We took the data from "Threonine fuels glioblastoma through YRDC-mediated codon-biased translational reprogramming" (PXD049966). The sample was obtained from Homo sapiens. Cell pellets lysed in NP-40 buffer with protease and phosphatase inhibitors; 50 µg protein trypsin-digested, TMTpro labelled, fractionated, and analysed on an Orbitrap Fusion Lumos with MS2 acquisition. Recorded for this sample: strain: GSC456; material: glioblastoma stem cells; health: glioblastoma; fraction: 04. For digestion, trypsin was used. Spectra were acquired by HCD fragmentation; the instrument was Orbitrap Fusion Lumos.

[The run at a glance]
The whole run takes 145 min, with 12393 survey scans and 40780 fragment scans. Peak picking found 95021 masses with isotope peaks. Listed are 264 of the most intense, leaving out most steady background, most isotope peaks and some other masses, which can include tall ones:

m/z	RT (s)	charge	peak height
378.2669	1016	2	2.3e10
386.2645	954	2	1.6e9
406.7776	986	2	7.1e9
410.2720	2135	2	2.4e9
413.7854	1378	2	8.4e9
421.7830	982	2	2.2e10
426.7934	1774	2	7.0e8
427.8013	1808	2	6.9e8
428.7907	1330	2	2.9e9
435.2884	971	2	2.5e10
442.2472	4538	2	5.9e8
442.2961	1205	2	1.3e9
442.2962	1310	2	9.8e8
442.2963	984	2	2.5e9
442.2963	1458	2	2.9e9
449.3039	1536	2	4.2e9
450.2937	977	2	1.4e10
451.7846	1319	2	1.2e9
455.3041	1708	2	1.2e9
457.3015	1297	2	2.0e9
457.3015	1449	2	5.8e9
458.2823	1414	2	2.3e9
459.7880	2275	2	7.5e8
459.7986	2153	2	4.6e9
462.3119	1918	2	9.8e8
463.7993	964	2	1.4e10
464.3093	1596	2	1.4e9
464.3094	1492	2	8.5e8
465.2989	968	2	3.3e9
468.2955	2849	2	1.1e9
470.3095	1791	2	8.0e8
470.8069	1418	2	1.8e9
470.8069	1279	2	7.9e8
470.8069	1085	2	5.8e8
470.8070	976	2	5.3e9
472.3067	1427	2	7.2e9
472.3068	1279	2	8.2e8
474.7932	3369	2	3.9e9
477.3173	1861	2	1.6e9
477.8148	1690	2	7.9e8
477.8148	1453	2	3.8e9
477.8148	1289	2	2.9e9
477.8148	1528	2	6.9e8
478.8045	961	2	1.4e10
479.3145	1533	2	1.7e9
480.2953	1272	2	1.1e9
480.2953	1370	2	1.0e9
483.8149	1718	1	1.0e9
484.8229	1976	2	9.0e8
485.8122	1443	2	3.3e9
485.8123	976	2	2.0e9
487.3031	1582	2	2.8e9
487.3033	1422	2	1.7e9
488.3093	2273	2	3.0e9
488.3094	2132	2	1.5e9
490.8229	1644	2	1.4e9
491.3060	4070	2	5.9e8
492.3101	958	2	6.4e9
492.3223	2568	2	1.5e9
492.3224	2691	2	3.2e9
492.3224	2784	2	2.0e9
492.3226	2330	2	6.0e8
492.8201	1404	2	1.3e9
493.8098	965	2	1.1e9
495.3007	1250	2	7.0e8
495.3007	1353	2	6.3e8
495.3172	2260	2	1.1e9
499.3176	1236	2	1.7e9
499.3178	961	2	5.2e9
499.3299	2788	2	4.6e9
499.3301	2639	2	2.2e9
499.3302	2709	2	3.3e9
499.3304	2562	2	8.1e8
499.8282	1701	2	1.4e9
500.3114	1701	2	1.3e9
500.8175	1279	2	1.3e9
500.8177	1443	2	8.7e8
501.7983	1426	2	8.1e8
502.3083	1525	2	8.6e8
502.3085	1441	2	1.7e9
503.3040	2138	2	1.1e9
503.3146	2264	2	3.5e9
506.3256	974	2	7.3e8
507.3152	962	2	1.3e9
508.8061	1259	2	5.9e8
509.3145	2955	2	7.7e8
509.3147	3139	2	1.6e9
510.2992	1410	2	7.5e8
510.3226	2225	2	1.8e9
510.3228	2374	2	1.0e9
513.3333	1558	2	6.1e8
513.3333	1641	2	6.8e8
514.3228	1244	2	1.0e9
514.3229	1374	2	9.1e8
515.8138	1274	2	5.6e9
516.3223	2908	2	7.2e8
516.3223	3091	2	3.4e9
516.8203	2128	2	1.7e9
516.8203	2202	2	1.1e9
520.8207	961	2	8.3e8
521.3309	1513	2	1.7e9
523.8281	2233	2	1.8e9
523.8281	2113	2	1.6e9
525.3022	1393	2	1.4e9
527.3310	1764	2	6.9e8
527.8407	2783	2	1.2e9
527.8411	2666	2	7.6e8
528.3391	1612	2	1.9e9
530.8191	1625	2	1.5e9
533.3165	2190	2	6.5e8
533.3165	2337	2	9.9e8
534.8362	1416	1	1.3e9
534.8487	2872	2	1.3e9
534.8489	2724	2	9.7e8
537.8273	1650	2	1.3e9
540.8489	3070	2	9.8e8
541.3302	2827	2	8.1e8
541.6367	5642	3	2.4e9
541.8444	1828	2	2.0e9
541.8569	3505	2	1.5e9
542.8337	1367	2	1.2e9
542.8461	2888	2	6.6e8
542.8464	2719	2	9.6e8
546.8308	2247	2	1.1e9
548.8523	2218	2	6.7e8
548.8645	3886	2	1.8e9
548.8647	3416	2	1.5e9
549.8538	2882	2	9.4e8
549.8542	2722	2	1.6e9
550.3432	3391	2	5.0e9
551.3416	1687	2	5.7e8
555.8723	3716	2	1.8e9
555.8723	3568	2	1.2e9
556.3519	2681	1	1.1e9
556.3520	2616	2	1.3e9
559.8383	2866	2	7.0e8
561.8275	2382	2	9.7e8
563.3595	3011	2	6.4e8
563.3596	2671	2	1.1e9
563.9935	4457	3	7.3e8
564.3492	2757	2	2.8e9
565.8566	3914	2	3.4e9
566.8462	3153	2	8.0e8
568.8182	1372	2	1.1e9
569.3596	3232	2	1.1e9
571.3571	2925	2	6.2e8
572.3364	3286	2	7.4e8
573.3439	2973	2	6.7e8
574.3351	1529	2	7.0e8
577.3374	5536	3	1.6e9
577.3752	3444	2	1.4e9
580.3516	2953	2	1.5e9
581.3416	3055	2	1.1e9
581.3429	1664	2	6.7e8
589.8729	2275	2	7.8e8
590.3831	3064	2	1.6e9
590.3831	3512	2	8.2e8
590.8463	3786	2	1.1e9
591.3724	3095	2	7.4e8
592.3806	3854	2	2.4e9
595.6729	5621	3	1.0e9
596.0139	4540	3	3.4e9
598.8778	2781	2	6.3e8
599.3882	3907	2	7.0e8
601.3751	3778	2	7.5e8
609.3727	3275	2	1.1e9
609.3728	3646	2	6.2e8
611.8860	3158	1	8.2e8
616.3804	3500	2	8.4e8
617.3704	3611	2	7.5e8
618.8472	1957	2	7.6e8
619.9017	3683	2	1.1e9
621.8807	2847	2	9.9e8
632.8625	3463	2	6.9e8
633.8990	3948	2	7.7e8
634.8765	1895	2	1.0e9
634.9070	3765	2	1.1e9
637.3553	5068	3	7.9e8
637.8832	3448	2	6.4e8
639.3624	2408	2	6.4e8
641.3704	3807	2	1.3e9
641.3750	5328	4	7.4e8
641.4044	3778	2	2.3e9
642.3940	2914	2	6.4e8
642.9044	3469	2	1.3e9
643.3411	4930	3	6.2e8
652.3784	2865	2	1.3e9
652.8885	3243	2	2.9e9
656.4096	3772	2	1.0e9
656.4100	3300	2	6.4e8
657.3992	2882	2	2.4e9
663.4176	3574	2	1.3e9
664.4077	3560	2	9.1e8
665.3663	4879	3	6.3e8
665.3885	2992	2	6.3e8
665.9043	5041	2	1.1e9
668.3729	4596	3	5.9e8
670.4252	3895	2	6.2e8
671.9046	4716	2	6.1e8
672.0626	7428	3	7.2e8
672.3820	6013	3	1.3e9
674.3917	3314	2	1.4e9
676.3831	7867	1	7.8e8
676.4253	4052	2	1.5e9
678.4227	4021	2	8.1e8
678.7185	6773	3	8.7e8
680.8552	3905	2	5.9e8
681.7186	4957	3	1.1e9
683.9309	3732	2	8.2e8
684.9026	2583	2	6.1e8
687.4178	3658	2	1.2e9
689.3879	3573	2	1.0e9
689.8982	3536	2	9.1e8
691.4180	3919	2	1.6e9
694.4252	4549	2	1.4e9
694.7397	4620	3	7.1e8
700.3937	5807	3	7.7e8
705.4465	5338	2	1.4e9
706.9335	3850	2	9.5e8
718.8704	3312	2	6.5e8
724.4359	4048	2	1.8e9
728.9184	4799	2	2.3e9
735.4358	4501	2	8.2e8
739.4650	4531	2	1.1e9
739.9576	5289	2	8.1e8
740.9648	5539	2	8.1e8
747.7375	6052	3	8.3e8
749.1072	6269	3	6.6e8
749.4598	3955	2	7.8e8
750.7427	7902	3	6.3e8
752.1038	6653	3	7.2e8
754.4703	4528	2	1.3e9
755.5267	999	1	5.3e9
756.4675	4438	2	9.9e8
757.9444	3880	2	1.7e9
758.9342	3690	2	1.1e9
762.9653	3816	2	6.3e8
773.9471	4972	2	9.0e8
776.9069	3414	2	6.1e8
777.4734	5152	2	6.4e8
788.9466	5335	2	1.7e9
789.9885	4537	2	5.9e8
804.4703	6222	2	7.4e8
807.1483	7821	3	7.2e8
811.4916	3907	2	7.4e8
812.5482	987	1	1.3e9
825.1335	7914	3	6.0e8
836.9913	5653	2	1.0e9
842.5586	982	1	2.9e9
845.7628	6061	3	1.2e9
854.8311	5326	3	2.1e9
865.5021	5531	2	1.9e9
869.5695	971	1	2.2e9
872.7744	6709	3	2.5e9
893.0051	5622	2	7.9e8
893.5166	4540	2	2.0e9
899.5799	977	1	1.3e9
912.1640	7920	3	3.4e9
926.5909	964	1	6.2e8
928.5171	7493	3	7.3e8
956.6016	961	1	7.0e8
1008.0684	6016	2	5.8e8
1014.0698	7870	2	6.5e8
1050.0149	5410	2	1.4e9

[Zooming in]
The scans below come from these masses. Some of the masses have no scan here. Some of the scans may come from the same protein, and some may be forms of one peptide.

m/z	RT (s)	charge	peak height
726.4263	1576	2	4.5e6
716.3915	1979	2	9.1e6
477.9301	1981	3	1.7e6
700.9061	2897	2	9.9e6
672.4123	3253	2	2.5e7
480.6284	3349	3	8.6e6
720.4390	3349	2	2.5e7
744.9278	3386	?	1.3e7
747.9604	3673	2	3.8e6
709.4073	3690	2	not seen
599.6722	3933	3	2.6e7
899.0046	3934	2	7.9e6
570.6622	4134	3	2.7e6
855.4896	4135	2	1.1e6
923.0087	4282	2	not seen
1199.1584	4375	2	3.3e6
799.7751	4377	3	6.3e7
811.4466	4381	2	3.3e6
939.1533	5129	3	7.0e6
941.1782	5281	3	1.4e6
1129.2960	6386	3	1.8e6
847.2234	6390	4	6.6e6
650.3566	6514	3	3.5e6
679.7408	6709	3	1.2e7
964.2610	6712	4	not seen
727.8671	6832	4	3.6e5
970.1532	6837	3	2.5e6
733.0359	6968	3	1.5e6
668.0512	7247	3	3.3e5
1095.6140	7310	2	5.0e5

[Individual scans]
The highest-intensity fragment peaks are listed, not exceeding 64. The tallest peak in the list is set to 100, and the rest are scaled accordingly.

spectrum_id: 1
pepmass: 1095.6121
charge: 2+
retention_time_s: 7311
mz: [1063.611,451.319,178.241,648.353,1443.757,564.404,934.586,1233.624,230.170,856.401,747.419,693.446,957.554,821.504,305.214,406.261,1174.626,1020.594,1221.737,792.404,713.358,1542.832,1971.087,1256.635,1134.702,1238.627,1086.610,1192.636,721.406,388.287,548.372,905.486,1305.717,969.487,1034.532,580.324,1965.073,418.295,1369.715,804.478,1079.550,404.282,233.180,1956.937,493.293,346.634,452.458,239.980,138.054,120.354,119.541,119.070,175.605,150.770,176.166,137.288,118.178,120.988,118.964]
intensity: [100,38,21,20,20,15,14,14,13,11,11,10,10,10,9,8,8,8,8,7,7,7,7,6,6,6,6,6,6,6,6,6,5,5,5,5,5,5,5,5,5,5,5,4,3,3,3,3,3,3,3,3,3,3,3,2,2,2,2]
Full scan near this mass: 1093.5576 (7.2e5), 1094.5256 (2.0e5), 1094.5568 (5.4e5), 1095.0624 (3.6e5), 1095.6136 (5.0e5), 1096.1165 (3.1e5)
Peptide candidates:
1. (tmtpro)-TSSM(ox)EISSILQELK(tmtpro): 0.99
From: Centrosomal protein of 170 kDa (CEP170, Q5SW79) (or a close relative)
Fragment matches: intact tag at 305.214, b1 at 406.261, y1 at 451.319, b2 at 493.293, y2 at 564.404, b3 at 580.324, y3 at 693.446, b5-CH4SO at 792.404, y4-NH3 at 804.478, y4 at 821.504, b5 at 856.401, b6-CH4SO at 905.486, y5 at 934.586, b6 at 969.487, precursor-CH4SO++ at 1063.611, b8-CH4SO at 1079.550, precursor-H2O++ at 1086.610, y7 at 1134.702, b9-CH4SO at 1192.636, y8 at 1221.737, b9-H2O at 1238.627, b9 at 1256.635, b10-CH4SO at 1305.717, b10 at 1369.715

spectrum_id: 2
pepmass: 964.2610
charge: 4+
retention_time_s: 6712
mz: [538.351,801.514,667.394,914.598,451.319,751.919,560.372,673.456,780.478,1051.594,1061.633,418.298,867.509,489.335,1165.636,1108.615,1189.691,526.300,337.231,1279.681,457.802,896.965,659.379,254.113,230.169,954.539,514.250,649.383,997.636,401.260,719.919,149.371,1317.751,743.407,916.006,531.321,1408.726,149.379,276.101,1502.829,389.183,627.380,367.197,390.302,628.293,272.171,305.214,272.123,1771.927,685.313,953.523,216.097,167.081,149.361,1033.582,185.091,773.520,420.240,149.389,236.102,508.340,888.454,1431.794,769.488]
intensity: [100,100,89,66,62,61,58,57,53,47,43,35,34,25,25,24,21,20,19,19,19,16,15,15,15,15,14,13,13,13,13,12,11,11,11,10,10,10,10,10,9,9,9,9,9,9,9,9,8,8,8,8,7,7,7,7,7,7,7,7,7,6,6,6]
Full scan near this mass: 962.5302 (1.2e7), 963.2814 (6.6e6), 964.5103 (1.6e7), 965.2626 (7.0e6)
Peptide candidates: no peptide assigned
Several fragments fit a peptide of similar m/z: (tmtpro)-LAALQLM(ox)QQNASQLETPSSLENGGPSSLESK(tmtpro) (4+, m/z 964.01): y1 at 451.319, b2 at 489.335, y2 at 538.351, b3 at 560.372, y3 at 667.394, b4 at 673.456, y4 at 780.478, b5 at 801.514, y5 at 867.509, b6 at 914.598, y6 at 954.539, y7 at 1051.594, b7 at 1061.633, y8 at 1108.615, y9 at 1165.636, b8 at 1189.691, y10 at 1279.681, b9 at 1317.751, y11 at 1408.726, b10 at 1431.794, b11 at 1502.829

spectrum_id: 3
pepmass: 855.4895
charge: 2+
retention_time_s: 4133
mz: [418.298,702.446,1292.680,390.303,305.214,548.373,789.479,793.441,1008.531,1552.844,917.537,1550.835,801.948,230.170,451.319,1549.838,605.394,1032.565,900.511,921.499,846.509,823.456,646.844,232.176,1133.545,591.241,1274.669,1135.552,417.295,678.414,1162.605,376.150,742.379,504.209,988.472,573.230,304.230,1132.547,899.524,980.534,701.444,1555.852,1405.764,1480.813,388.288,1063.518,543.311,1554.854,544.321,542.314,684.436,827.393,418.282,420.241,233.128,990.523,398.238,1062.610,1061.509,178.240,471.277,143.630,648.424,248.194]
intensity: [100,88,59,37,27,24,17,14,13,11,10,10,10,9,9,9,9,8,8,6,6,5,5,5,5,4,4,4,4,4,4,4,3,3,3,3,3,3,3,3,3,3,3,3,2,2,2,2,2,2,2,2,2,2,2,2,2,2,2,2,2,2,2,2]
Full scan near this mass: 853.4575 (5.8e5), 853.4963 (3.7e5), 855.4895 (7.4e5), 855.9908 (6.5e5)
Peptide candidates:
1. (tmtpro)-IPYDQSPGPK(tmtpro): 0.99
From: Growth hormone-inducible transmembrane protein (GHITM, Q9H3K2)
Fragment matches: intact tag at 305.214, int(PYD) at 376.150, a1 at 390.303, b1 at 418.298, y1 at 451.319, int(PYDQ) at 504.209, y2 at 548.373, int(PYDQS) at 591.241, y3 at 605.394, y9++ at 646.844, b3 at 678.414, y4-H2O at 684.436, y4 at 702.446, y5 at 789.479, b4 at 793.441, y6-H2O at 899.524, y6-NH3 at 900.511, y6 at 917.537, b5 at 921.499, a6 at 980.534, b6-H2O at 990.523, b6 at 1008.531, y7 at 1032.565, b8 at 1162.605, y9-H2O at 1274.669, y9 at 1292.680

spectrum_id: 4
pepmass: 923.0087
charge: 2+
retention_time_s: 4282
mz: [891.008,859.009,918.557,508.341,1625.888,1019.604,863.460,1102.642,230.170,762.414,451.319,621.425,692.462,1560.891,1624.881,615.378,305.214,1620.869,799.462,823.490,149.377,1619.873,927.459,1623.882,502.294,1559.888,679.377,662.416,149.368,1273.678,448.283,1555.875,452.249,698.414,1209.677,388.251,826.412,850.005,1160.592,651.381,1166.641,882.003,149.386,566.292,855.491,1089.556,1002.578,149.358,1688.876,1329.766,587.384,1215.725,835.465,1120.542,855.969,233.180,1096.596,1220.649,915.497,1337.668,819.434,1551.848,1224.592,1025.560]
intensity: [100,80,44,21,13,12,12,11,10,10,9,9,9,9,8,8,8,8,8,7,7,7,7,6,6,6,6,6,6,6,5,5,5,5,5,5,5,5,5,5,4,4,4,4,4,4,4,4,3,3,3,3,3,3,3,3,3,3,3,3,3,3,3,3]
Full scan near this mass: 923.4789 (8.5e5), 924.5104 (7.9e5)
Peptide candidates:
1. (tmtpro)-M(ox)NLM(ox)TPEALGK(tmtpro): 0.99
From: Exocyst complex component 8 (EXOC8, Q8IYI6)
Fragment matches: intact tag at 305.214, y1 at 451.319, b1 at 452.249, b2-CH4SO at 502.294, y2 at 508.341, b2 at 566.292, b3-CH4SO at 615.378, y3 at 621.425, a3 at 651.381, b3 at 679.377, y4 at 692.462, b4-CH4SO at 762.414, b4 at 826.412, b5-CH4SO at 863.460, precursor-CH4SO++ at 891.008, y6 at 918.557, b5 at 927.459, y7-NH3 at 1002.578, y7 at 1019.604, b7-CH4SO at 1089.556, y8-CH4SO at 1102.642, b8-CH4SO at 1160.592, y8 at 1166.641, y9-CH4SO at 1215.725, b8 at 1224.592, b9-CH4SO at 1273.678, y10-CH4SO at 1329.766, b9 at 1337.668

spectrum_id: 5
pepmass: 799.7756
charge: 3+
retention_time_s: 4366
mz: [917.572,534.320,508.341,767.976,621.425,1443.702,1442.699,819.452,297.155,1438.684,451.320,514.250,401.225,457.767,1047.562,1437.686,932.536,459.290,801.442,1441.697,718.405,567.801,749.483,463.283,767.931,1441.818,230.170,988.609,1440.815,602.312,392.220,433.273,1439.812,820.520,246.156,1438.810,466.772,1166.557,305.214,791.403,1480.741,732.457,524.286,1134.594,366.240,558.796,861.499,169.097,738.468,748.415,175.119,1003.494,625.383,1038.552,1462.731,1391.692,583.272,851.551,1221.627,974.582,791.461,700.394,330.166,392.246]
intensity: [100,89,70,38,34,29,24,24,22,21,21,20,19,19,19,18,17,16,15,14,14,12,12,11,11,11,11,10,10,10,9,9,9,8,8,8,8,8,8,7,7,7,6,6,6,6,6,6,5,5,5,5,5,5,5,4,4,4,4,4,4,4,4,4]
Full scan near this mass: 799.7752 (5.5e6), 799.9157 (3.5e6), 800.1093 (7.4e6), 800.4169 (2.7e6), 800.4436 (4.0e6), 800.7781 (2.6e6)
Peptide candidates:
1. (tmtpro)-SAAPSTLDSSSTAPAQLGK(tmtpro): 0.99
From: Signal recognition particle receptor subunit beta (SRPRB, Q9Y5M8)
Fragment matches: int(AP) at 169.097, int(PAQ) at 297.155, intact tag at 305.214, int(TLD) at 330.166, b1 at 392.246, y1 at 451.320, y6++ at 459.290, b2 at 463.283, y2 at 508.341, int(PSTLD) at 514.250, b3 at 534.320, y3 at 621.425, b5-H2O at 700.394, b5 at 718.405, y4-NH3 at 732.457, y4 at 749.483, a6 at 791.461, b6-H2O at 801.442, b6 at 819.452, y5 at 820.520, y6 at 917.572, b7 at 932.536, y7 at 988.609, b8 at 1047.562, b9 at 1134.594, b10 at 1221.627, b12-H2O at 1391.692, b13-H2O at 1462.731, b13 at 1480.741

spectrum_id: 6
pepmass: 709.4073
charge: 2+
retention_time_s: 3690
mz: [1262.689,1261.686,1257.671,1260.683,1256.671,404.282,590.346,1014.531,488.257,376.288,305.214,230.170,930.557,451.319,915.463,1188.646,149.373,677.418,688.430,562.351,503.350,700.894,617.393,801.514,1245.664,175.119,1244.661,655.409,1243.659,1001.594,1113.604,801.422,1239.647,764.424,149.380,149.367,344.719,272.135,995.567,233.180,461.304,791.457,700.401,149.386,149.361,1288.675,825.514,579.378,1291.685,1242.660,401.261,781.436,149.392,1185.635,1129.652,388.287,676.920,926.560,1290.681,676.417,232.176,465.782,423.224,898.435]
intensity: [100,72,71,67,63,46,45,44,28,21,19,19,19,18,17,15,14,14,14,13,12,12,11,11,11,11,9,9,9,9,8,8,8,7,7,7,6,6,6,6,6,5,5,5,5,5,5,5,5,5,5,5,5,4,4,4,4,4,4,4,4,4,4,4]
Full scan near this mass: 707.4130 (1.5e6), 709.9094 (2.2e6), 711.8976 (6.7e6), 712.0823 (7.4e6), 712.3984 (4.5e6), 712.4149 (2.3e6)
Peptide candidates:
1. (tmtpro)-VVNALEAQNR: 0.99
From: Mitofusin-1 (MFN1, Q8IWA4)
Fragment matches: y1 at 175.119, y2-NH3 at 272.135, intact tag at 305.214, a1 at 376.288, b1 at 404.282, y4 at 488.257, b2 at 503.350, b3 at 617.393, b4 at 688.430, precursor-H2O++ at 700.401, precursor-NH3++ at 700.894, y7 at 801.422, b5 at 801.514, y8-NH3 at 898.435, y8 at 915.463, b6 at 930.557, b7 at 1001.594, y9 at 1014.531, b8 at 1129.652

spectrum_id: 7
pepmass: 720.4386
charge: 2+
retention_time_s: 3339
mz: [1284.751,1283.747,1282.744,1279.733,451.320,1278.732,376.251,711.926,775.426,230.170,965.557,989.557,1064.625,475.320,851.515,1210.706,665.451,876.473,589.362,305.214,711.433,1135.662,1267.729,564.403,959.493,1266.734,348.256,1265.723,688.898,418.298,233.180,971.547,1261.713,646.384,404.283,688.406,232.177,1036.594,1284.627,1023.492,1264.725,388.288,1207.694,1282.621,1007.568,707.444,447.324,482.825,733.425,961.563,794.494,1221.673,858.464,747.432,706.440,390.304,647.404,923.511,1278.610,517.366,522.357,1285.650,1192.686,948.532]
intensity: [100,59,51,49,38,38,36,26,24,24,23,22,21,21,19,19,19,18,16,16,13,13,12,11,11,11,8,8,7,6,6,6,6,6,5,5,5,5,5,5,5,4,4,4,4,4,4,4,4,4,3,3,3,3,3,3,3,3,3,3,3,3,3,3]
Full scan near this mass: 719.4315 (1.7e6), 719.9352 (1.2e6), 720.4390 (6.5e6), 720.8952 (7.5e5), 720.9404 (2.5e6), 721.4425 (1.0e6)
Peptide candidates:
1. (tmtpro)-AVNGETLK(tmtpro): 0.99
From: Centrosomal protein of 170 kDa (CEP170, Q5SW79)
Fragment matches: intact tag at 305.214, a1 at 348.256, b1 at 376.251, a2 at 447.324, y1 at 451.320, b2 at 475.320, y2 at 564.403, b3 at 589.362, b4 at 646.384, y3 at 665.451, precursor-H2O++ at 711.433, precursor-NH3++ at 711.926, a5 at 747.432, b5 at 775.426, y4 at 794.494, y5 at 851.515, b6-H2O at 858.464, b6 at 876.473, y6-NH3 at 948.532, a7 at 961.563, y6 at 965.557, b7-H2O at 971.547, b7 at 989.557, y7 at 1064.625

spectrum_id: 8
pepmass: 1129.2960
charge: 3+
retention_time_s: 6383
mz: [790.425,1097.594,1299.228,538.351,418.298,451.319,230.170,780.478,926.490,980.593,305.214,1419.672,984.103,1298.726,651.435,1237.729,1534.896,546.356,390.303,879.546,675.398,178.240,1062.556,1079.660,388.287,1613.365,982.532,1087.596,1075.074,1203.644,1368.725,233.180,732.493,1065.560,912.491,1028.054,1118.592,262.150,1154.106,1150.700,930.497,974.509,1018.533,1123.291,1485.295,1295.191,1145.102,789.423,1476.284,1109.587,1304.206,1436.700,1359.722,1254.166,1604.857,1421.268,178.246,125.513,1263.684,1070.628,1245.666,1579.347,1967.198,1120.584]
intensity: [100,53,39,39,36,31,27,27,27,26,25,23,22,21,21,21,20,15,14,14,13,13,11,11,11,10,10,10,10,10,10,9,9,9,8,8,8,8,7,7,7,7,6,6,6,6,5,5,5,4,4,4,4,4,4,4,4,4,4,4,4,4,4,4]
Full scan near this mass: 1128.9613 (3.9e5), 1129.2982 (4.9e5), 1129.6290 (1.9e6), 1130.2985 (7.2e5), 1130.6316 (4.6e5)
Peptide candidates:
1. (tmtpro)-IQEDPSLC(cam)GDK(tmtpro)PSISAVTVELSK(tmtpro): 0.99
From: COMM domain-containing protein 9 (COMMD9, Q9P000)
Fragment matches: intact tag at 305.214, a1 at 390.303, b1 at 418.298, y1 at 451.319, y2 at 538.351, b2 at 546.356, y3 at 651.435, b3 at 675.398, y4 at 780.478, b4 at 790.425, y5 at 879.546, b11++ at 926.490, b6 at 974.509, y6 at 980.593, y13++ at 984.103, b13++ at 1018.533, b14++ at 1075.074, y7 at 1079.660, b7 at 1087.596, b15-H2O++ at 1109.587, b15++ at 1118.592, precursor-H2O+++ at 1123.291, b16-H2O++ at 1145.102, y8 at 1150.700, b16++ at 1154.106, b17++ at 1203.644, y9 at 1237.729, b18++ at 1254.166, b19-NH3++ at 1295.191, y19++ at 1298.726, y19++ iso1 at 1299.228, b10 at 1419.672, y22-NH3++ at 1476.284, y12 at 1534.896, y13 at 1967.198

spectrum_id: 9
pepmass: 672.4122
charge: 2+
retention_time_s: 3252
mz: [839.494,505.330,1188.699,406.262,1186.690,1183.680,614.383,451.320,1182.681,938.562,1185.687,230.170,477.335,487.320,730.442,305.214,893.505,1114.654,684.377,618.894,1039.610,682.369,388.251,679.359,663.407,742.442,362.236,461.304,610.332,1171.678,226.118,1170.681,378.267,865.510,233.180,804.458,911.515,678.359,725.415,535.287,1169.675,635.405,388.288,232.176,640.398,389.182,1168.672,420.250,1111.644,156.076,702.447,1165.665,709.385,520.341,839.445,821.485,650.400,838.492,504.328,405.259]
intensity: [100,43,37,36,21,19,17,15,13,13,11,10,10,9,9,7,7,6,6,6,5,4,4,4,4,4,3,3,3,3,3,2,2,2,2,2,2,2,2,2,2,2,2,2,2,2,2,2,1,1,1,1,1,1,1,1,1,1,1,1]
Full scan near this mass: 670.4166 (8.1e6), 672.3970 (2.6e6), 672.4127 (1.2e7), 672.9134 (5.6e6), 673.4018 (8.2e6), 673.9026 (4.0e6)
Peptide candidates: none found

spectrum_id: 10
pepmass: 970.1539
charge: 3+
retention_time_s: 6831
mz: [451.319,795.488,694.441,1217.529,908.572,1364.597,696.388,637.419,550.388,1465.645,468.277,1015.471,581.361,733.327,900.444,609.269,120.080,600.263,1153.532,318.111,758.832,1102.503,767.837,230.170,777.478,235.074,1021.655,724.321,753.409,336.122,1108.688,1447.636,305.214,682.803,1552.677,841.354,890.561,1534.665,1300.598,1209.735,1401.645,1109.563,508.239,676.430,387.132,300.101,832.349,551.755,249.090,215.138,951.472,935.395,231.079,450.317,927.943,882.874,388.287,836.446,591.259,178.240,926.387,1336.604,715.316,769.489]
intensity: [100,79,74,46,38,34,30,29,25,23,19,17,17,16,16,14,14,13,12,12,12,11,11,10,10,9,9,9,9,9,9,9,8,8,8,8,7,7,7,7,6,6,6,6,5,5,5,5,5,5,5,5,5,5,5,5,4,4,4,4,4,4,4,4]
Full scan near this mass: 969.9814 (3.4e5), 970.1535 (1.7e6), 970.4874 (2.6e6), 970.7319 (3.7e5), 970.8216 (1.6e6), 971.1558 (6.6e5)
Peptide candidates:
1. (tmtpro)-YLDGM(ox)DSDFTSM(ox)TSLLTGSVK(tmtpro): 0.99
From: BET1-like protein (BET1L, Q9NYM9)
Fragment matches: immonium F at 120.080, int(LT) at 215.138, int(M(ox)T-H2O) at 231.079, int(SM(ox)) at 235.074, int(M(ox)T) at 249.090, intact tag at 305.214, int(TSM(ox)-H2O) at 318.111, int(TSM(ox)) at 336.122, y1 at 451.319, b1 at 468.277, y2 at 550.388, b2 at 581.361, y3 at 637.419, y4-H2O at 676.430, y4 at 694.441, b3 at 696.388, b4 at 753.409, y5-H2O at 777.478, y5 at 795.488, b5-CH4SO at 836.446, y6-H2O at 890.561, b5 at 900.444, y6 at 908.572, b6-CH4SO at 951.472, b6 at 1015.471, y7 at 1021.655, b7 at 1102.503, y8 at 1108.688, b8-CH4SO at 1153.532, y9 at 1209.735, b8 at 1217.529, b9-CH4SO at 1300.598, a9 at 1336.604, b9 at 1364.597, b10-CH4SO at 1401.645, b10-H2O at 1447.636, b10 at 1465.645, b11-H2O at 1534.665, b11 at 1552.677

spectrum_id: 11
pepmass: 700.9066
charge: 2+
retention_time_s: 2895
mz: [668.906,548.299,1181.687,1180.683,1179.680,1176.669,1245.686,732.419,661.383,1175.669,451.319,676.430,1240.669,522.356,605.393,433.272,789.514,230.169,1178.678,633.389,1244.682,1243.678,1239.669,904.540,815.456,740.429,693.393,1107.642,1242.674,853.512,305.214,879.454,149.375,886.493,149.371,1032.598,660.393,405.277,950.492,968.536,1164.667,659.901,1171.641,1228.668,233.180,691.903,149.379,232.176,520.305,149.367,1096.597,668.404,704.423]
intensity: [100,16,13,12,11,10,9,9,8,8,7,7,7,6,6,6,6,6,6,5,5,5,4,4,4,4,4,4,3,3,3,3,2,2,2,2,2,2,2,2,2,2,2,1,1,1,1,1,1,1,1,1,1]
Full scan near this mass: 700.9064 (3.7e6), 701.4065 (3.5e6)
Peptide candidates:
1. (tmtpro)-QDIAM(ox)AK(tmtpro): 0.99
From: Signal recognition particle receptor subunit beta (SRPRB, Q9Y5M8)
Fragment matches: intact tag at 305.214, a1 at 405.277, b1 at 433.272, y1 at 451.319, a2 at 520.305, y2 at 522.356, b2 at 548.299, y3-CH4SO at 605.393, a3 at 633.389, b3 at 661.383, precursor-CH4SO++ at 668.906, y4-CH4SO at 676.430, precursor-H2O++ at 691.903, a4 at 704.423, b4 at 732.419, y4 at 740.429, y5-CH4SO at 789.514, b5-CH4SO at 815.456, y5 at 853.512, b5 at 879.454, b6-CH4SO at 886.493, y6-CH4SO at 904.540, b6 at 950.492, y6 at 968.536

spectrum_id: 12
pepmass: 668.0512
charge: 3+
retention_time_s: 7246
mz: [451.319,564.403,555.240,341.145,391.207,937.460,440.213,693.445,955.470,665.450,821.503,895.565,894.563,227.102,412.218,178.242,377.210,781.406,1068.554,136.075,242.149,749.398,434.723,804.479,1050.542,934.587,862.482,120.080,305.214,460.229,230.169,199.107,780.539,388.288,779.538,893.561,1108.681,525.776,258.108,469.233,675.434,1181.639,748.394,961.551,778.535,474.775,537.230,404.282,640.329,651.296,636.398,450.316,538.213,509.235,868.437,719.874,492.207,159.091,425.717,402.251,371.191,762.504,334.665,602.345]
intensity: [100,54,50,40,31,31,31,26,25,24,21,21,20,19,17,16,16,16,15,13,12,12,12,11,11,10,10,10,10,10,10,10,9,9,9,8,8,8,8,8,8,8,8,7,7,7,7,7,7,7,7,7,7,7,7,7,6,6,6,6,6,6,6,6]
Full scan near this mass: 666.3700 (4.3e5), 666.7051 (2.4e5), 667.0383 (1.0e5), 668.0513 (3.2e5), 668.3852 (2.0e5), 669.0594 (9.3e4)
Against scan 1, the neutral mass is about 188.08 Da lighter. The peaks in common include scan 1's y1, y2, y3, y4 and y5. Moved by the same mass: that scan's b6 to 781.406 (b4 here), b9 to 1068.554 (b7 here), b10 to 1181.639 (b8 here).
Peptide candidates:
1. (tmtpro)-SM(ox)EISSILQELK(tmtpro): 0.99
From: Centrosomal protein of 170 kDa (CEP170, Q5SW79) (or a close relative)
Fragment matches: intact tag at 305.214, int(LQE) at 371.191, y4-H2O++ at 402.251, y1 at 451.319, y2 at 564.403, a3 at 640.329, y3-H2O at 675.434, y3 at 693.445, b4 at 781.406, y4-NH3 at 804.479, y4 at 821.503, b5 at 868.437, y5 at 934.587, b6-H2O at 937.460, b6 at 955.470, b7-H2O at 1050.542, b7 at 1068.554, b8 at 1181.639

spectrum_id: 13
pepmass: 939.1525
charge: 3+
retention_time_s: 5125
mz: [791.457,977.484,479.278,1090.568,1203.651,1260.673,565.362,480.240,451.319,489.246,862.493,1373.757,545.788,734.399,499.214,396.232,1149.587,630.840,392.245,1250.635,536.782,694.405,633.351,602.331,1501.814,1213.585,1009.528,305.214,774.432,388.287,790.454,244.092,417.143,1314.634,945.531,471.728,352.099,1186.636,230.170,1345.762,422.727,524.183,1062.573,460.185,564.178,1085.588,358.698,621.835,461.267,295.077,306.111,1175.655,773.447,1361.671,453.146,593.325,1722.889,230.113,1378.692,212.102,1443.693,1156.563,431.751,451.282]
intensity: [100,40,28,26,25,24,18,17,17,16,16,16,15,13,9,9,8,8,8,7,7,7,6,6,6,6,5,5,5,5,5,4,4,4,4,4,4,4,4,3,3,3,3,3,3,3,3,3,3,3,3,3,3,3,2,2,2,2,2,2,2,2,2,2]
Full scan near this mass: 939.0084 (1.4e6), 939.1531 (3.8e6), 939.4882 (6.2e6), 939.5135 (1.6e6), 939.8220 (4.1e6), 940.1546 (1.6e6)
Peptide candidates:
1. (tmtpro)-SSPGTQDLLGIQTGM(ox)M(ox)APENK(tmtpro): 0.99
From: Centrosomal protein of 170 kDa (CEP170, Q5SW79)
Fragment matches: int(TQ-H2O) at 212.102, int(TQ) at 230.113, int(QD) at 244.092, int(M(ox)M(ox)) at 295.077, intact tag at 305.214, int(TGM(ox)) at 306.111, int(GM(ox)M(ox)) at 352.099, b1 at 392.245, y4++ at 396.232, y5++ at 431.751, a2 at 451.282, y1 at 451.319, int(TGM(ox)M(ox)) at 453.146, b2-H2O at 461.267, b2 at 479.278, int(PGTQD) at 499.214, y2 at 565.362, b4 at 633.351, y3 at 694.405, b5 at 734.399, y4-H2O at 773.447, y4-NH3 at 774.432, y4 at 791.457, y5 at 862.493, y6-CH4SO at 945.531, b7 at 977.484, y6 at 1009.528, a8 at 1062.573, b8 at 1090.568, y8-CH4SO at 1149.587, y7 at 1156.563, a9 at 1175.655, b9-NH3 at 1186.636, b9 at 1203.651, y8 at 1213.585, y9-CH4SO at 1250.635, b10 at 1260.673, y9 at 1314.634, a11 at 1345.762, b11 at 1373.757, y10-CH4SO at 1378.692, b12 at 1501.814

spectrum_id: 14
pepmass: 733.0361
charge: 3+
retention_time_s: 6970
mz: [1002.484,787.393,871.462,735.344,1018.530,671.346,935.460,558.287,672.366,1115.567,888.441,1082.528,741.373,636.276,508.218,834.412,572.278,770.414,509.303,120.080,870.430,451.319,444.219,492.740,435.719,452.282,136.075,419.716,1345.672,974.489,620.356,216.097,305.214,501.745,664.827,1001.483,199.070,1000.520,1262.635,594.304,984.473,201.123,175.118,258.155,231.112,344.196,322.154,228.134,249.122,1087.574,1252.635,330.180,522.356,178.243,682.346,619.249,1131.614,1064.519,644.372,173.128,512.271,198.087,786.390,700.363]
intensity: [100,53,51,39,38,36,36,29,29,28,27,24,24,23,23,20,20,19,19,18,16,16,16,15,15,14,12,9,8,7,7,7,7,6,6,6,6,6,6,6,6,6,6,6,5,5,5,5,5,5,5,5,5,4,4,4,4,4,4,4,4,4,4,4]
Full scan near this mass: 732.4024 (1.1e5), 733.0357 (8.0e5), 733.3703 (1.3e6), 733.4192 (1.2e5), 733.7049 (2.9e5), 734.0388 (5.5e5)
Peptide candidates:
1. (tmtpro)-FGYDTNLFTVVQGEM(ox)R: 0.99
From: Centrosomal protein of 170 kDa (CEP170, Q5SW79)
Fragment matches: immonium F at 120.080, immonium Y at 136.075, int(TV-CO) at 173.128, y1 at 175.118, int(TN-H2O) at 198.087, int(TV) at 201.123, int(TN) at 216.097, int(NL) at 228.134, int(FT-H2O) at 231.112, int(FT) at 249.122, y2-CH4SO at 258.155, intact tag at 305.214, y2 at 322.154, y4-CH4SO at 444.219, b1 at 452.282, y4 at 508.218, b2 at 509.303, y5-CH4SO at 572.278, y5-NH3 at 619.249, y5 at 636.276, a3 at 644.372, y6-CH4SO at 671.346, b3 at 672.366, y6 at 735.344, y7-CH4SO at 770.414, b4 at 787.393, y7 at 834.412, b5-H2O at 870.430, y8-CH4SO at 871.462, b5 at 888.441, y8 at 935.460, a6 at 974.489, b6-H2O at 984.473, b6 at 1002.484, y9-CH4SO at 1018.530, y9-H2O at 1064.519, y9 at 1082.528, a7 at 1087.574, b7 at 1115.567, y10-CH4SO at 1131.614, b8 at 1262.635, b9-H2O at 1345.672

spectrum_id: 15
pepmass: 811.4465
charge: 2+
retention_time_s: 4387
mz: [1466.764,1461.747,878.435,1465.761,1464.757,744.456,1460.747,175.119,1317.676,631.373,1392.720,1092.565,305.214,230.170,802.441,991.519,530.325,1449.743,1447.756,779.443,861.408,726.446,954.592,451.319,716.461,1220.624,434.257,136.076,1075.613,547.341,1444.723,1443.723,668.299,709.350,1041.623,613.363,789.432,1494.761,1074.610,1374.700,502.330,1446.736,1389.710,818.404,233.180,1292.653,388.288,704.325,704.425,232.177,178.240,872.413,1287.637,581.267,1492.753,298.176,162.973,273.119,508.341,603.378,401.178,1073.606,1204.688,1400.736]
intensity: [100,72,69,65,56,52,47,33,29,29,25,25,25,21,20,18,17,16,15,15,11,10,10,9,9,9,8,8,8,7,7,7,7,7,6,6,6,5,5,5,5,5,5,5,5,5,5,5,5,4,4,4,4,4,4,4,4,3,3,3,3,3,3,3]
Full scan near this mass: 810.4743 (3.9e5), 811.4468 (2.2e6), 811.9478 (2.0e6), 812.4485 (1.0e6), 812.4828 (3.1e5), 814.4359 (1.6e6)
Peptide candidates:
1. (tmtpro)-PQTLPLSYQDR: 0.99
From: Gamma-tubulin complex component 3 (TUBGCP3, Q96CW5)
Fragment matches: immonium Y at 136.076, y1 at 175.119, y2-NH3 at 273.119, int(PLS) at 298.176, intact tag at 305.214, y3-NH3 at 401.178, a2 at 502.330, b2 at 530.325, y4 at 581.267, a3 at 603.378, b3-H2O at 613.363, b3 at 631.373, y5 at 668.299, int(PLSYQD) at 704.325, a4 at 716.461, b4-H2O at 726.446, b4 at 744.456, precursor-H2O++ at 802.441, y7-NH3 at 861.408, y7 at 878.435, b6 at 954.592, y8 at 991.519, b7 at 1041.623, y9 at 1092.565, b8 at 1204.688, y10 at 1220.624

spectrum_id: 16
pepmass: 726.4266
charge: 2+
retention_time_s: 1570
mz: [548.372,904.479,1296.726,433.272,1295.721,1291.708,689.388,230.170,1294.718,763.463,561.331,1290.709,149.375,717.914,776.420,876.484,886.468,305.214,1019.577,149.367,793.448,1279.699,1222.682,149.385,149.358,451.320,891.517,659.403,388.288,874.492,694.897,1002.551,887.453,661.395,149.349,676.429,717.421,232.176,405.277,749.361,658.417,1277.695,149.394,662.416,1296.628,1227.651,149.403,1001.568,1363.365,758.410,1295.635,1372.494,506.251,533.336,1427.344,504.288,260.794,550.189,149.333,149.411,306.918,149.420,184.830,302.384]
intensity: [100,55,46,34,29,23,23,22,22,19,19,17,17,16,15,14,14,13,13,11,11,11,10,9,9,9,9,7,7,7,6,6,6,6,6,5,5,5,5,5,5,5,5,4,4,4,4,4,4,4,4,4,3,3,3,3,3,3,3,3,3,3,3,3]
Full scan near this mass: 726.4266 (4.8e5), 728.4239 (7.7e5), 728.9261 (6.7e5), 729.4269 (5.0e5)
Peptide candidates:
1. (tmtpro)-QQQSQPK(tmtpro): 0.99
From: Ribonucleoprotein PTB-binding 2 (RAVER2, Q9HCJ3)
Fragment matches: intact tag at 305.214, a1 at 405.277, b1 at 433.272, y1 at 451.320, a2 at 533.336, y2 at 548.372, b2 at 561.331, y3-H2O at 658.417, y3-NH3 at 659.403, a3 at 661.395, y3 at 676.429, b3 at 689.388, precursor-H2O++ at 717.421, precursor-NH3++ at 717.914, b4-H2O at 758.410, y4 at 763.463, b4 at 776.420, y5-NH3 at 874.492, a5 at 876.484, b5-H2O at 886.468, b5-NH3 at 887.453, y5 at 891.517, b5 at 904.479, y6-H2O at 1001.568, y6-NH3 at 1002.551, y6 at 1019.577

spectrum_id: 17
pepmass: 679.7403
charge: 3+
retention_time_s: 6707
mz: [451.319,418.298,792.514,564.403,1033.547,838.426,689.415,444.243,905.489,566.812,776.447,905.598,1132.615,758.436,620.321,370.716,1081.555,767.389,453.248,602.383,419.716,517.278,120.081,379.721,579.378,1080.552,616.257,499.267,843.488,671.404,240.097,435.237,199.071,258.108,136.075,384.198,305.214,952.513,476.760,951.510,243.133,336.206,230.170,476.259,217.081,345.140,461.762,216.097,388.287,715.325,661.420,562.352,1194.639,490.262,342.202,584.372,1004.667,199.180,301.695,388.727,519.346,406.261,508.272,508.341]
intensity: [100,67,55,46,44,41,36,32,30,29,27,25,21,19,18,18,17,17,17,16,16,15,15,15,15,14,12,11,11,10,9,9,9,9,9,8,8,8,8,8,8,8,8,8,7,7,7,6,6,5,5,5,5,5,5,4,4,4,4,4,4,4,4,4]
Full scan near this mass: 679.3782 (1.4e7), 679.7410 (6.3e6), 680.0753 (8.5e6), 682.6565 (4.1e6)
Peptide candidates:
1. (tmtpro)-LPSSSEQVILDLK(tmtpro): 0.99
From: Protein MTSS 1 (MTSS1, O43312)
Fragment matches: int(SE-H2O) at 199.071, int(SE) at 217.081, int(EQ-H2O) at 240.097, int(EQ) at 258.108, intact tag at 305.214, int(ILD) at 342.202, int(SEQ) at 345.140, b1 at 418.298, y1 at 451.319, y2 at 564.403, b3-H2O at 584.372, b3 at 602.383, int(PSSSEQ) at 616.257, y3-H2O at 661.420, b4-H2O at 671.404, b4 at 689.415, b5-H2O at 758.436, b5 at 776.447, y4 at 792.514, b6 at 905.489, y5 at 905.598, y6 at 1004.667, b7 at 1033.547, b8 at 1132.615

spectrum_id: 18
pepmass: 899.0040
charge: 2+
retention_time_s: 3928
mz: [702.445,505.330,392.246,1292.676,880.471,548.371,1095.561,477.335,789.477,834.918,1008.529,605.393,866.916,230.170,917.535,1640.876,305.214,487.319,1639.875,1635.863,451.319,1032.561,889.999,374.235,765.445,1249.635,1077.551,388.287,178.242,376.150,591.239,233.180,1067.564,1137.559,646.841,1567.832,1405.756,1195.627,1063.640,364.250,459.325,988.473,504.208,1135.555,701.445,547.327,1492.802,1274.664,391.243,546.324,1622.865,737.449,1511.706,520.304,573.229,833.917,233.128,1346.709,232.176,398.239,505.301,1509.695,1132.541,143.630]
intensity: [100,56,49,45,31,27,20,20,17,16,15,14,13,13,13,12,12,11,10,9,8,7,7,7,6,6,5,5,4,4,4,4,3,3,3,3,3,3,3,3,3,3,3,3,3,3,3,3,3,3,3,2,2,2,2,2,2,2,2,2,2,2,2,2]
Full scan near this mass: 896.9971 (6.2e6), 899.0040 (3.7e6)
Relative to scan 3, the neutral mass is about 87.03 Da heavier. The peaks in common include scan 3's y2, y3, y4, y5, y6, y7, y9 and y9++. Moved by the same mass: scan 3's b1 to 505.330 (b2 here), b3 to 765.445 (b4 here), b4 to 880.471 (b5 here), b5 to 1008.529 (b6 here), b6 to 1095.561 (b7 here).
Peptide candidates:
1. (tmtpro)-SIPYDQSPGPK(tmtpro): 0.99
From: Growth hormone-inducible transmembrane protein (GHITM, Q9H3K2)
Fragment matches: intact tag at 305.214, a1 at 364.250, int(PYD) at 376.150, b1 at 392.246, y1 at 451.319, a2 at 477.335, b2-H2O at 487.319, int(PYDQ) at 504.208, b2 at 505.330, y2 at 548.371, int(PYDQS) at 591.239, y3 at 605.393, y9++ at 646.841, y4 at 702.445, a4 at 737.449, b4 at 765.445, y5 at 789.477, b5 at 880.471, precursor-H2O++ at 889.999, y6 at 917.535, b6 at 1008.529, y7 at 1032.561, a7 at 1067.564, b7-H2O at 1077.551, b7 at 1095.561, y8 at 1195.627, b9 at 1249.635, y9-H2O at 1274.664, y9 at 1292.676, y10 at 1405.756

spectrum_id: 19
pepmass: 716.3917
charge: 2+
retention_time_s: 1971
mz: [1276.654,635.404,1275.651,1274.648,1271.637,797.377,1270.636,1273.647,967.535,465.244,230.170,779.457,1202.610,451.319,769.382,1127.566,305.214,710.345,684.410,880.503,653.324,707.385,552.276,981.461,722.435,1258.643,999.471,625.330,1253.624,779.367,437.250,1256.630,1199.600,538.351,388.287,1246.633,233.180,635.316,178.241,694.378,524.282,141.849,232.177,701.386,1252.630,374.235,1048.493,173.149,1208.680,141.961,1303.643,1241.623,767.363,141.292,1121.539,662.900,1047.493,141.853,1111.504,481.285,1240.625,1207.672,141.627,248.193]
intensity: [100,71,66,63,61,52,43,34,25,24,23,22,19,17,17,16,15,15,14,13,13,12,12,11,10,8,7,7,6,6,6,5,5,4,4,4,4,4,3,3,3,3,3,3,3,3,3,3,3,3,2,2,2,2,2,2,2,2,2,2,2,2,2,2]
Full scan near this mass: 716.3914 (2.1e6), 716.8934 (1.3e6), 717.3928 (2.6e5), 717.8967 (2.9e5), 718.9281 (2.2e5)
Peptide candidates:
1. (tmtpro)-C(cam)STGSPSK(tmtpro): 0.99
From: Centrosomal protein of 170 kDa (CEP170, Q5SW79)
Fragment matches: intact tag at 305.214, a1 at 437.250, y1 at 451.319, b1 at 465.244, a2 at 524.282, y2 at 538.351, b2 at 552.276, a3 at 625.330, b3-H2O at 635.316, y3 at 635.404, b3 at 653.324, precursor-H2O++ at 707.385, b4 at 710.345, y4 at 722.435, a5 at 769.382, b5-H2O at 779.367, y5 at 779.457, b5 at 797.377, y6 at 880.503, y7 at 967.535, b7 at 981.461

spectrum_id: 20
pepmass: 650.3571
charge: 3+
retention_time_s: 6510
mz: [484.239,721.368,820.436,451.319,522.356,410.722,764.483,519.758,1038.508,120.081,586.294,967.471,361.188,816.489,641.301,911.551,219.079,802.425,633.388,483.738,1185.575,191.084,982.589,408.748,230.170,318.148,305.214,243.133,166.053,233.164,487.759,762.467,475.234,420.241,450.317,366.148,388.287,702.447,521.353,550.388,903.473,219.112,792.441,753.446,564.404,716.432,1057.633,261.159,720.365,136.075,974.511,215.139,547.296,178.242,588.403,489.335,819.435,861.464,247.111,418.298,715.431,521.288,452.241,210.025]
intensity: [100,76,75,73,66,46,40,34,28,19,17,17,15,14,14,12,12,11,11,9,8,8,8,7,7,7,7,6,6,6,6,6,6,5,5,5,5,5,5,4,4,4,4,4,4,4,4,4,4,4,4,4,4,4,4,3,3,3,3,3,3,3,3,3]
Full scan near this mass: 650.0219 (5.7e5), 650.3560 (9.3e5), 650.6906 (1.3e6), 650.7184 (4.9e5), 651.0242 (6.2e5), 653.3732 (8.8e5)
Peptide candidates:
1. (tmtpro)-DTEAVM(ox)AFLEAK(tmtpro): 0.99
From: Centrosomal protein of 170 kDa (CEP170, Q5SW79)
Fragment matches: immonium F at 120.081, int(M(ox)A-CO) at 191.084, int(LE-CO) at 215.139, int(M(ox)A) at 219.079, int(AF) at 219.112, int(FL-CO) at 233.164, int(LE) at 243.133, int(VM(ox)) at 247.111, int(FL) at 261.159, intact tag at 305.214, int(AVM(ox)) at 318.148, int(M(ox)AF) at 366.148, b1 at 420.241, y1 at 451.319, b2 at 521.288, y2 at 522.356, y3-H2O at 633.388, b4 at 721.368, y4 at 764.483, a5 at 792.441, b5-H2O at 802.425, b5 at 820.436, b6-CH4SO at 903.473, y5 at 911.551, b6 at 967.471, b7-CH4SO at 974.511, y6 at 982.589, b7 at 1038.508, b8 at 1185.575

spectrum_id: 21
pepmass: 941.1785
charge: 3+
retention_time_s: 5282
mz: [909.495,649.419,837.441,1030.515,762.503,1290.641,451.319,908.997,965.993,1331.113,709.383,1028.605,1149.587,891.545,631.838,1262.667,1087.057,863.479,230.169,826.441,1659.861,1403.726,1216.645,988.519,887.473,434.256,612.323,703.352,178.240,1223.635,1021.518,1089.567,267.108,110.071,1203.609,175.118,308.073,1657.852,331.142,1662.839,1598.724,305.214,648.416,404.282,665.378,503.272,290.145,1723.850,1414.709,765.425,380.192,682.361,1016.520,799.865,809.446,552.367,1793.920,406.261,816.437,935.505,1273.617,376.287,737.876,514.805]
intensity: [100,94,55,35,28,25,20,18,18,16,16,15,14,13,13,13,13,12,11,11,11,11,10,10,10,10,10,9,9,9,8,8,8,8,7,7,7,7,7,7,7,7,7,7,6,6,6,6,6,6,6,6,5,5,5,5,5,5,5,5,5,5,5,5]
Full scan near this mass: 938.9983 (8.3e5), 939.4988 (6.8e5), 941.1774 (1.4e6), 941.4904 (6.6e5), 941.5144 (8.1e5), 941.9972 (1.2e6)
Peptide candidates:
1. (tmtpro)-EFQQPSQITESTIHEIPTK(tmtpro): 0.99
From: Centrosomal protein of 170 kDa (CEP170, Q5SW79)
Fragment matches: immonium H at 110.071, int(HE) at 267.108, intact tag at 305.214, int(IHE) at 380.192, a1 at 406.261, b1 at 434.256, y1 at 451.319, y6++ at 514.805, y2 at 552.367, y3 at 649.419, b3 at 709.383, y4 at 762.503, a4 at 809.446, b4 at 837.441, y5 at 891.545, precursor-NH3+++ at 935.505, b14++ at 965.993, b6 at 1021.518, y6 at 1028.605, b15++ at 1030.515, b16++ at 1087.057, b7 at 1149.587, b8 at 1262.667, b12-H2O at 1662.839, b13 at 1793.920

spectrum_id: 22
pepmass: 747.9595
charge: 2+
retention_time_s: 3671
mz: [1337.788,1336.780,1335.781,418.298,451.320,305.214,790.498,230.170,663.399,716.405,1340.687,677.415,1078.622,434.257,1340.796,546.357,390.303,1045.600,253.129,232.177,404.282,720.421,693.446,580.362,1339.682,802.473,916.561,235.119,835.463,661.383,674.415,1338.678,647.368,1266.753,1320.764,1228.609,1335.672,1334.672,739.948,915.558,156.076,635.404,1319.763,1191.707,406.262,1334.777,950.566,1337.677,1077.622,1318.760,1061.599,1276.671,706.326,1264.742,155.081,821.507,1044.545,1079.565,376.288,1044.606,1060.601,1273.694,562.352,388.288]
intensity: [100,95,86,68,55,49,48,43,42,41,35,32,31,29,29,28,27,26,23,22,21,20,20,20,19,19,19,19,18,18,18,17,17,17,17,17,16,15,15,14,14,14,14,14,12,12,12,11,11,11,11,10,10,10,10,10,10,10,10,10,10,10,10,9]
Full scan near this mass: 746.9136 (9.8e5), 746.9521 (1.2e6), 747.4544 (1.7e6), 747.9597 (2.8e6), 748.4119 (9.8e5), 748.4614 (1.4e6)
Peptide candidates:
1. (tmtpro)-IQQQLEK(tmtpro): 0.55
2. (tmtpro)-LQQQLEK(tmtpro): 0.40
From: Signal recognition particle receptor subunit beta (SRPRB, Q9Y5M8) (or a close relative)
Fragment matches (first sequence): intact tag at 305.214, a1 at 390.303, b1 at 418.298, y1 at 451.320, b2 at 546.357, y2-H2O at 562.352, y2 at 580.362, b3 at 674.415, y3 at 693.446, b4 at 802.473, y4 at 821.507, b5 at 915.558, b6 at 1044.606, y6-NH3 at 1060.601, y6-NH3 iso1 at 1061.599, y6 at 1077.622

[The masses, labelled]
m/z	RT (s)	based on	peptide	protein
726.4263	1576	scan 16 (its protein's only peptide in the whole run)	(tmtpro)-QQQSQPK(tmtpro)	RAVER2 (rests on one peptide)
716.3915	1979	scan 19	(tmtpro)-C(cam)STGSPSK(tmtpro)	CEP170
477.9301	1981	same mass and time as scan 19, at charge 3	(tmtpro)-C(cam)STGSPSK(tmtpro)	CEP170
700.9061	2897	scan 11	(tmtpro)-QDIAM(ox)AK(tmtpro)	SRPRB
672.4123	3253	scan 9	unassigned	-
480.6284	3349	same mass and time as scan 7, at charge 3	(tmtpro)-AVNGETLK(tmtpro)	CEP170
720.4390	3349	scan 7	(tmtpro)-AVNGETLK(tmtpro)	CEP170
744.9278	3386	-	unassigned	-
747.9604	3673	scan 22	(tmtpro)-IQQQLEK(tmtpro) (I or L uncertain)	SRPRB (or a close relative)
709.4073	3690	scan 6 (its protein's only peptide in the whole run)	(tmtpro)-VVNALEAQNR	MFN1 (rests on one peptide)
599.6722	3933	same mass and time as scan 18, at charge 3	(tmtpro)-SIPYDQSPGPK(tmtpro)	GHITM
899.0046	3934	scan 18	(tmtpro)-SIPYDQSPGPK(tmtpro)	GHITM
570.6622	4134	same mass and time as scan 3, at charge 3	(tmtpro)-IPYDQSPGPK(tmtpro)	GHITM
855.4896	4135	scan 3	(tmtpro)-IPYDQSPGPK(tmtpro)	GHITM
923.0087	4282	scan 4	(tmtpro)-M(ox)NLM(ox)TPEALGK(tmtpro)	EXOC8
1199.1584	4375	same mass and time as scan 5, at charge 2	(tmtpro)-SAAPSTLDSSSTAPAQLGK(tmtpro)	SRPRB
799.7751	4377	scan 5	(tmtpro)-SAAPSTLDSSSTAPAQLGK(tmtpro)	SRPRB
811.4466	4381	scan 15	(tmtpro)-PQTLPLSYQDR	TUBGCP3
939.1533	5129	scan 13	(tmtpro)-SSPGTQDLLGIQTGM(ox)M(ox)APENK(tmtpro)	CEP170
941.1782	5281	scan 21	(tmtpro)-EFQQPSQITESTIHEIPTK(tmtpro)	CEP170
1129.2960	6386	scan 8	(tmtpro)-IQEDPSLC(cam)GDK(tmtpro)PSISAVTVELSK(tmtpro)	COMMD9
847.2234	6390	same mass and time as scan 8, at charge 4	(tmtpro)-IQEDPSLC(cam)GDK(tmtpro)PSISAVTVELSK(tmtpro)	COMMD9
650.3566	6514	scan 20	(tmtpro)-DTEAVM(ox)AFLEAK(tmtpro)	CEP170
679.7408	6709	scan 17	(tmtpro)-LPSSSEQVILDLK(tmtpro)	MTSS1
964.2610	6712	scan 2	unassigned	-
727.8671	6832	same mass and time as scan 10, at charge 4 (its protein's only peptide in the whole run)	(tmtpro)-YLDGM(ox)DSDFTSM(ox)TSLLTGSVK(tmtpro)	BET1L (rests on one peptide)
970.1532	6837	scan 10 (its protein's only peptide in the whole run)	(tmtpro)-YLDGM(ox)DSDFTSM(ox)TSLLTGSVK(tmtpro)	BET1L (rests on one peptide)
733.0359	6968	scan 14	(tmtpro)-FGYDTNLFTVVQGEM(ox)R	CEP170
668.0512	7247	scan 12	(tmtpro)-SM(ox)EISSILQELK(tmtpro)	CEP170 (or a close relative)
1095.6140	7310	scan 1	(tmtpro)-TSSM(ox)EISSILQELK(tmtpro)	CEP170 (or a close relative)

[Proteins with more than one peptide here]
- Scans 1, 7, 12, 13, 14, 19, 20 and 21: 8 peptides of Centrosomal protein of 170 kDa (CEP170, Q5SW79). These scans cover residues 89-104, 247-265, 312-332, 704-711, 896-907, 967-974 and 1468-1481 of its 1584 residues. 2 of the peptides could also come from a close relative.
- Scans 3 and 18: 2 peptides of Growth hormone-inducible transmembrane protein (GHITM, Q9H3K2). These scans cover residues 179-189 of its 345 residues.
- Scans 5, 11 and 22: 3 peptides of Signal recognition particle receptor subunit beta (SRPRB, Q9Y5M8). These scans cover residues 182-188, 193-199 and 209-227 of its 271 residues. 1 of the peptides could also come from a close relative.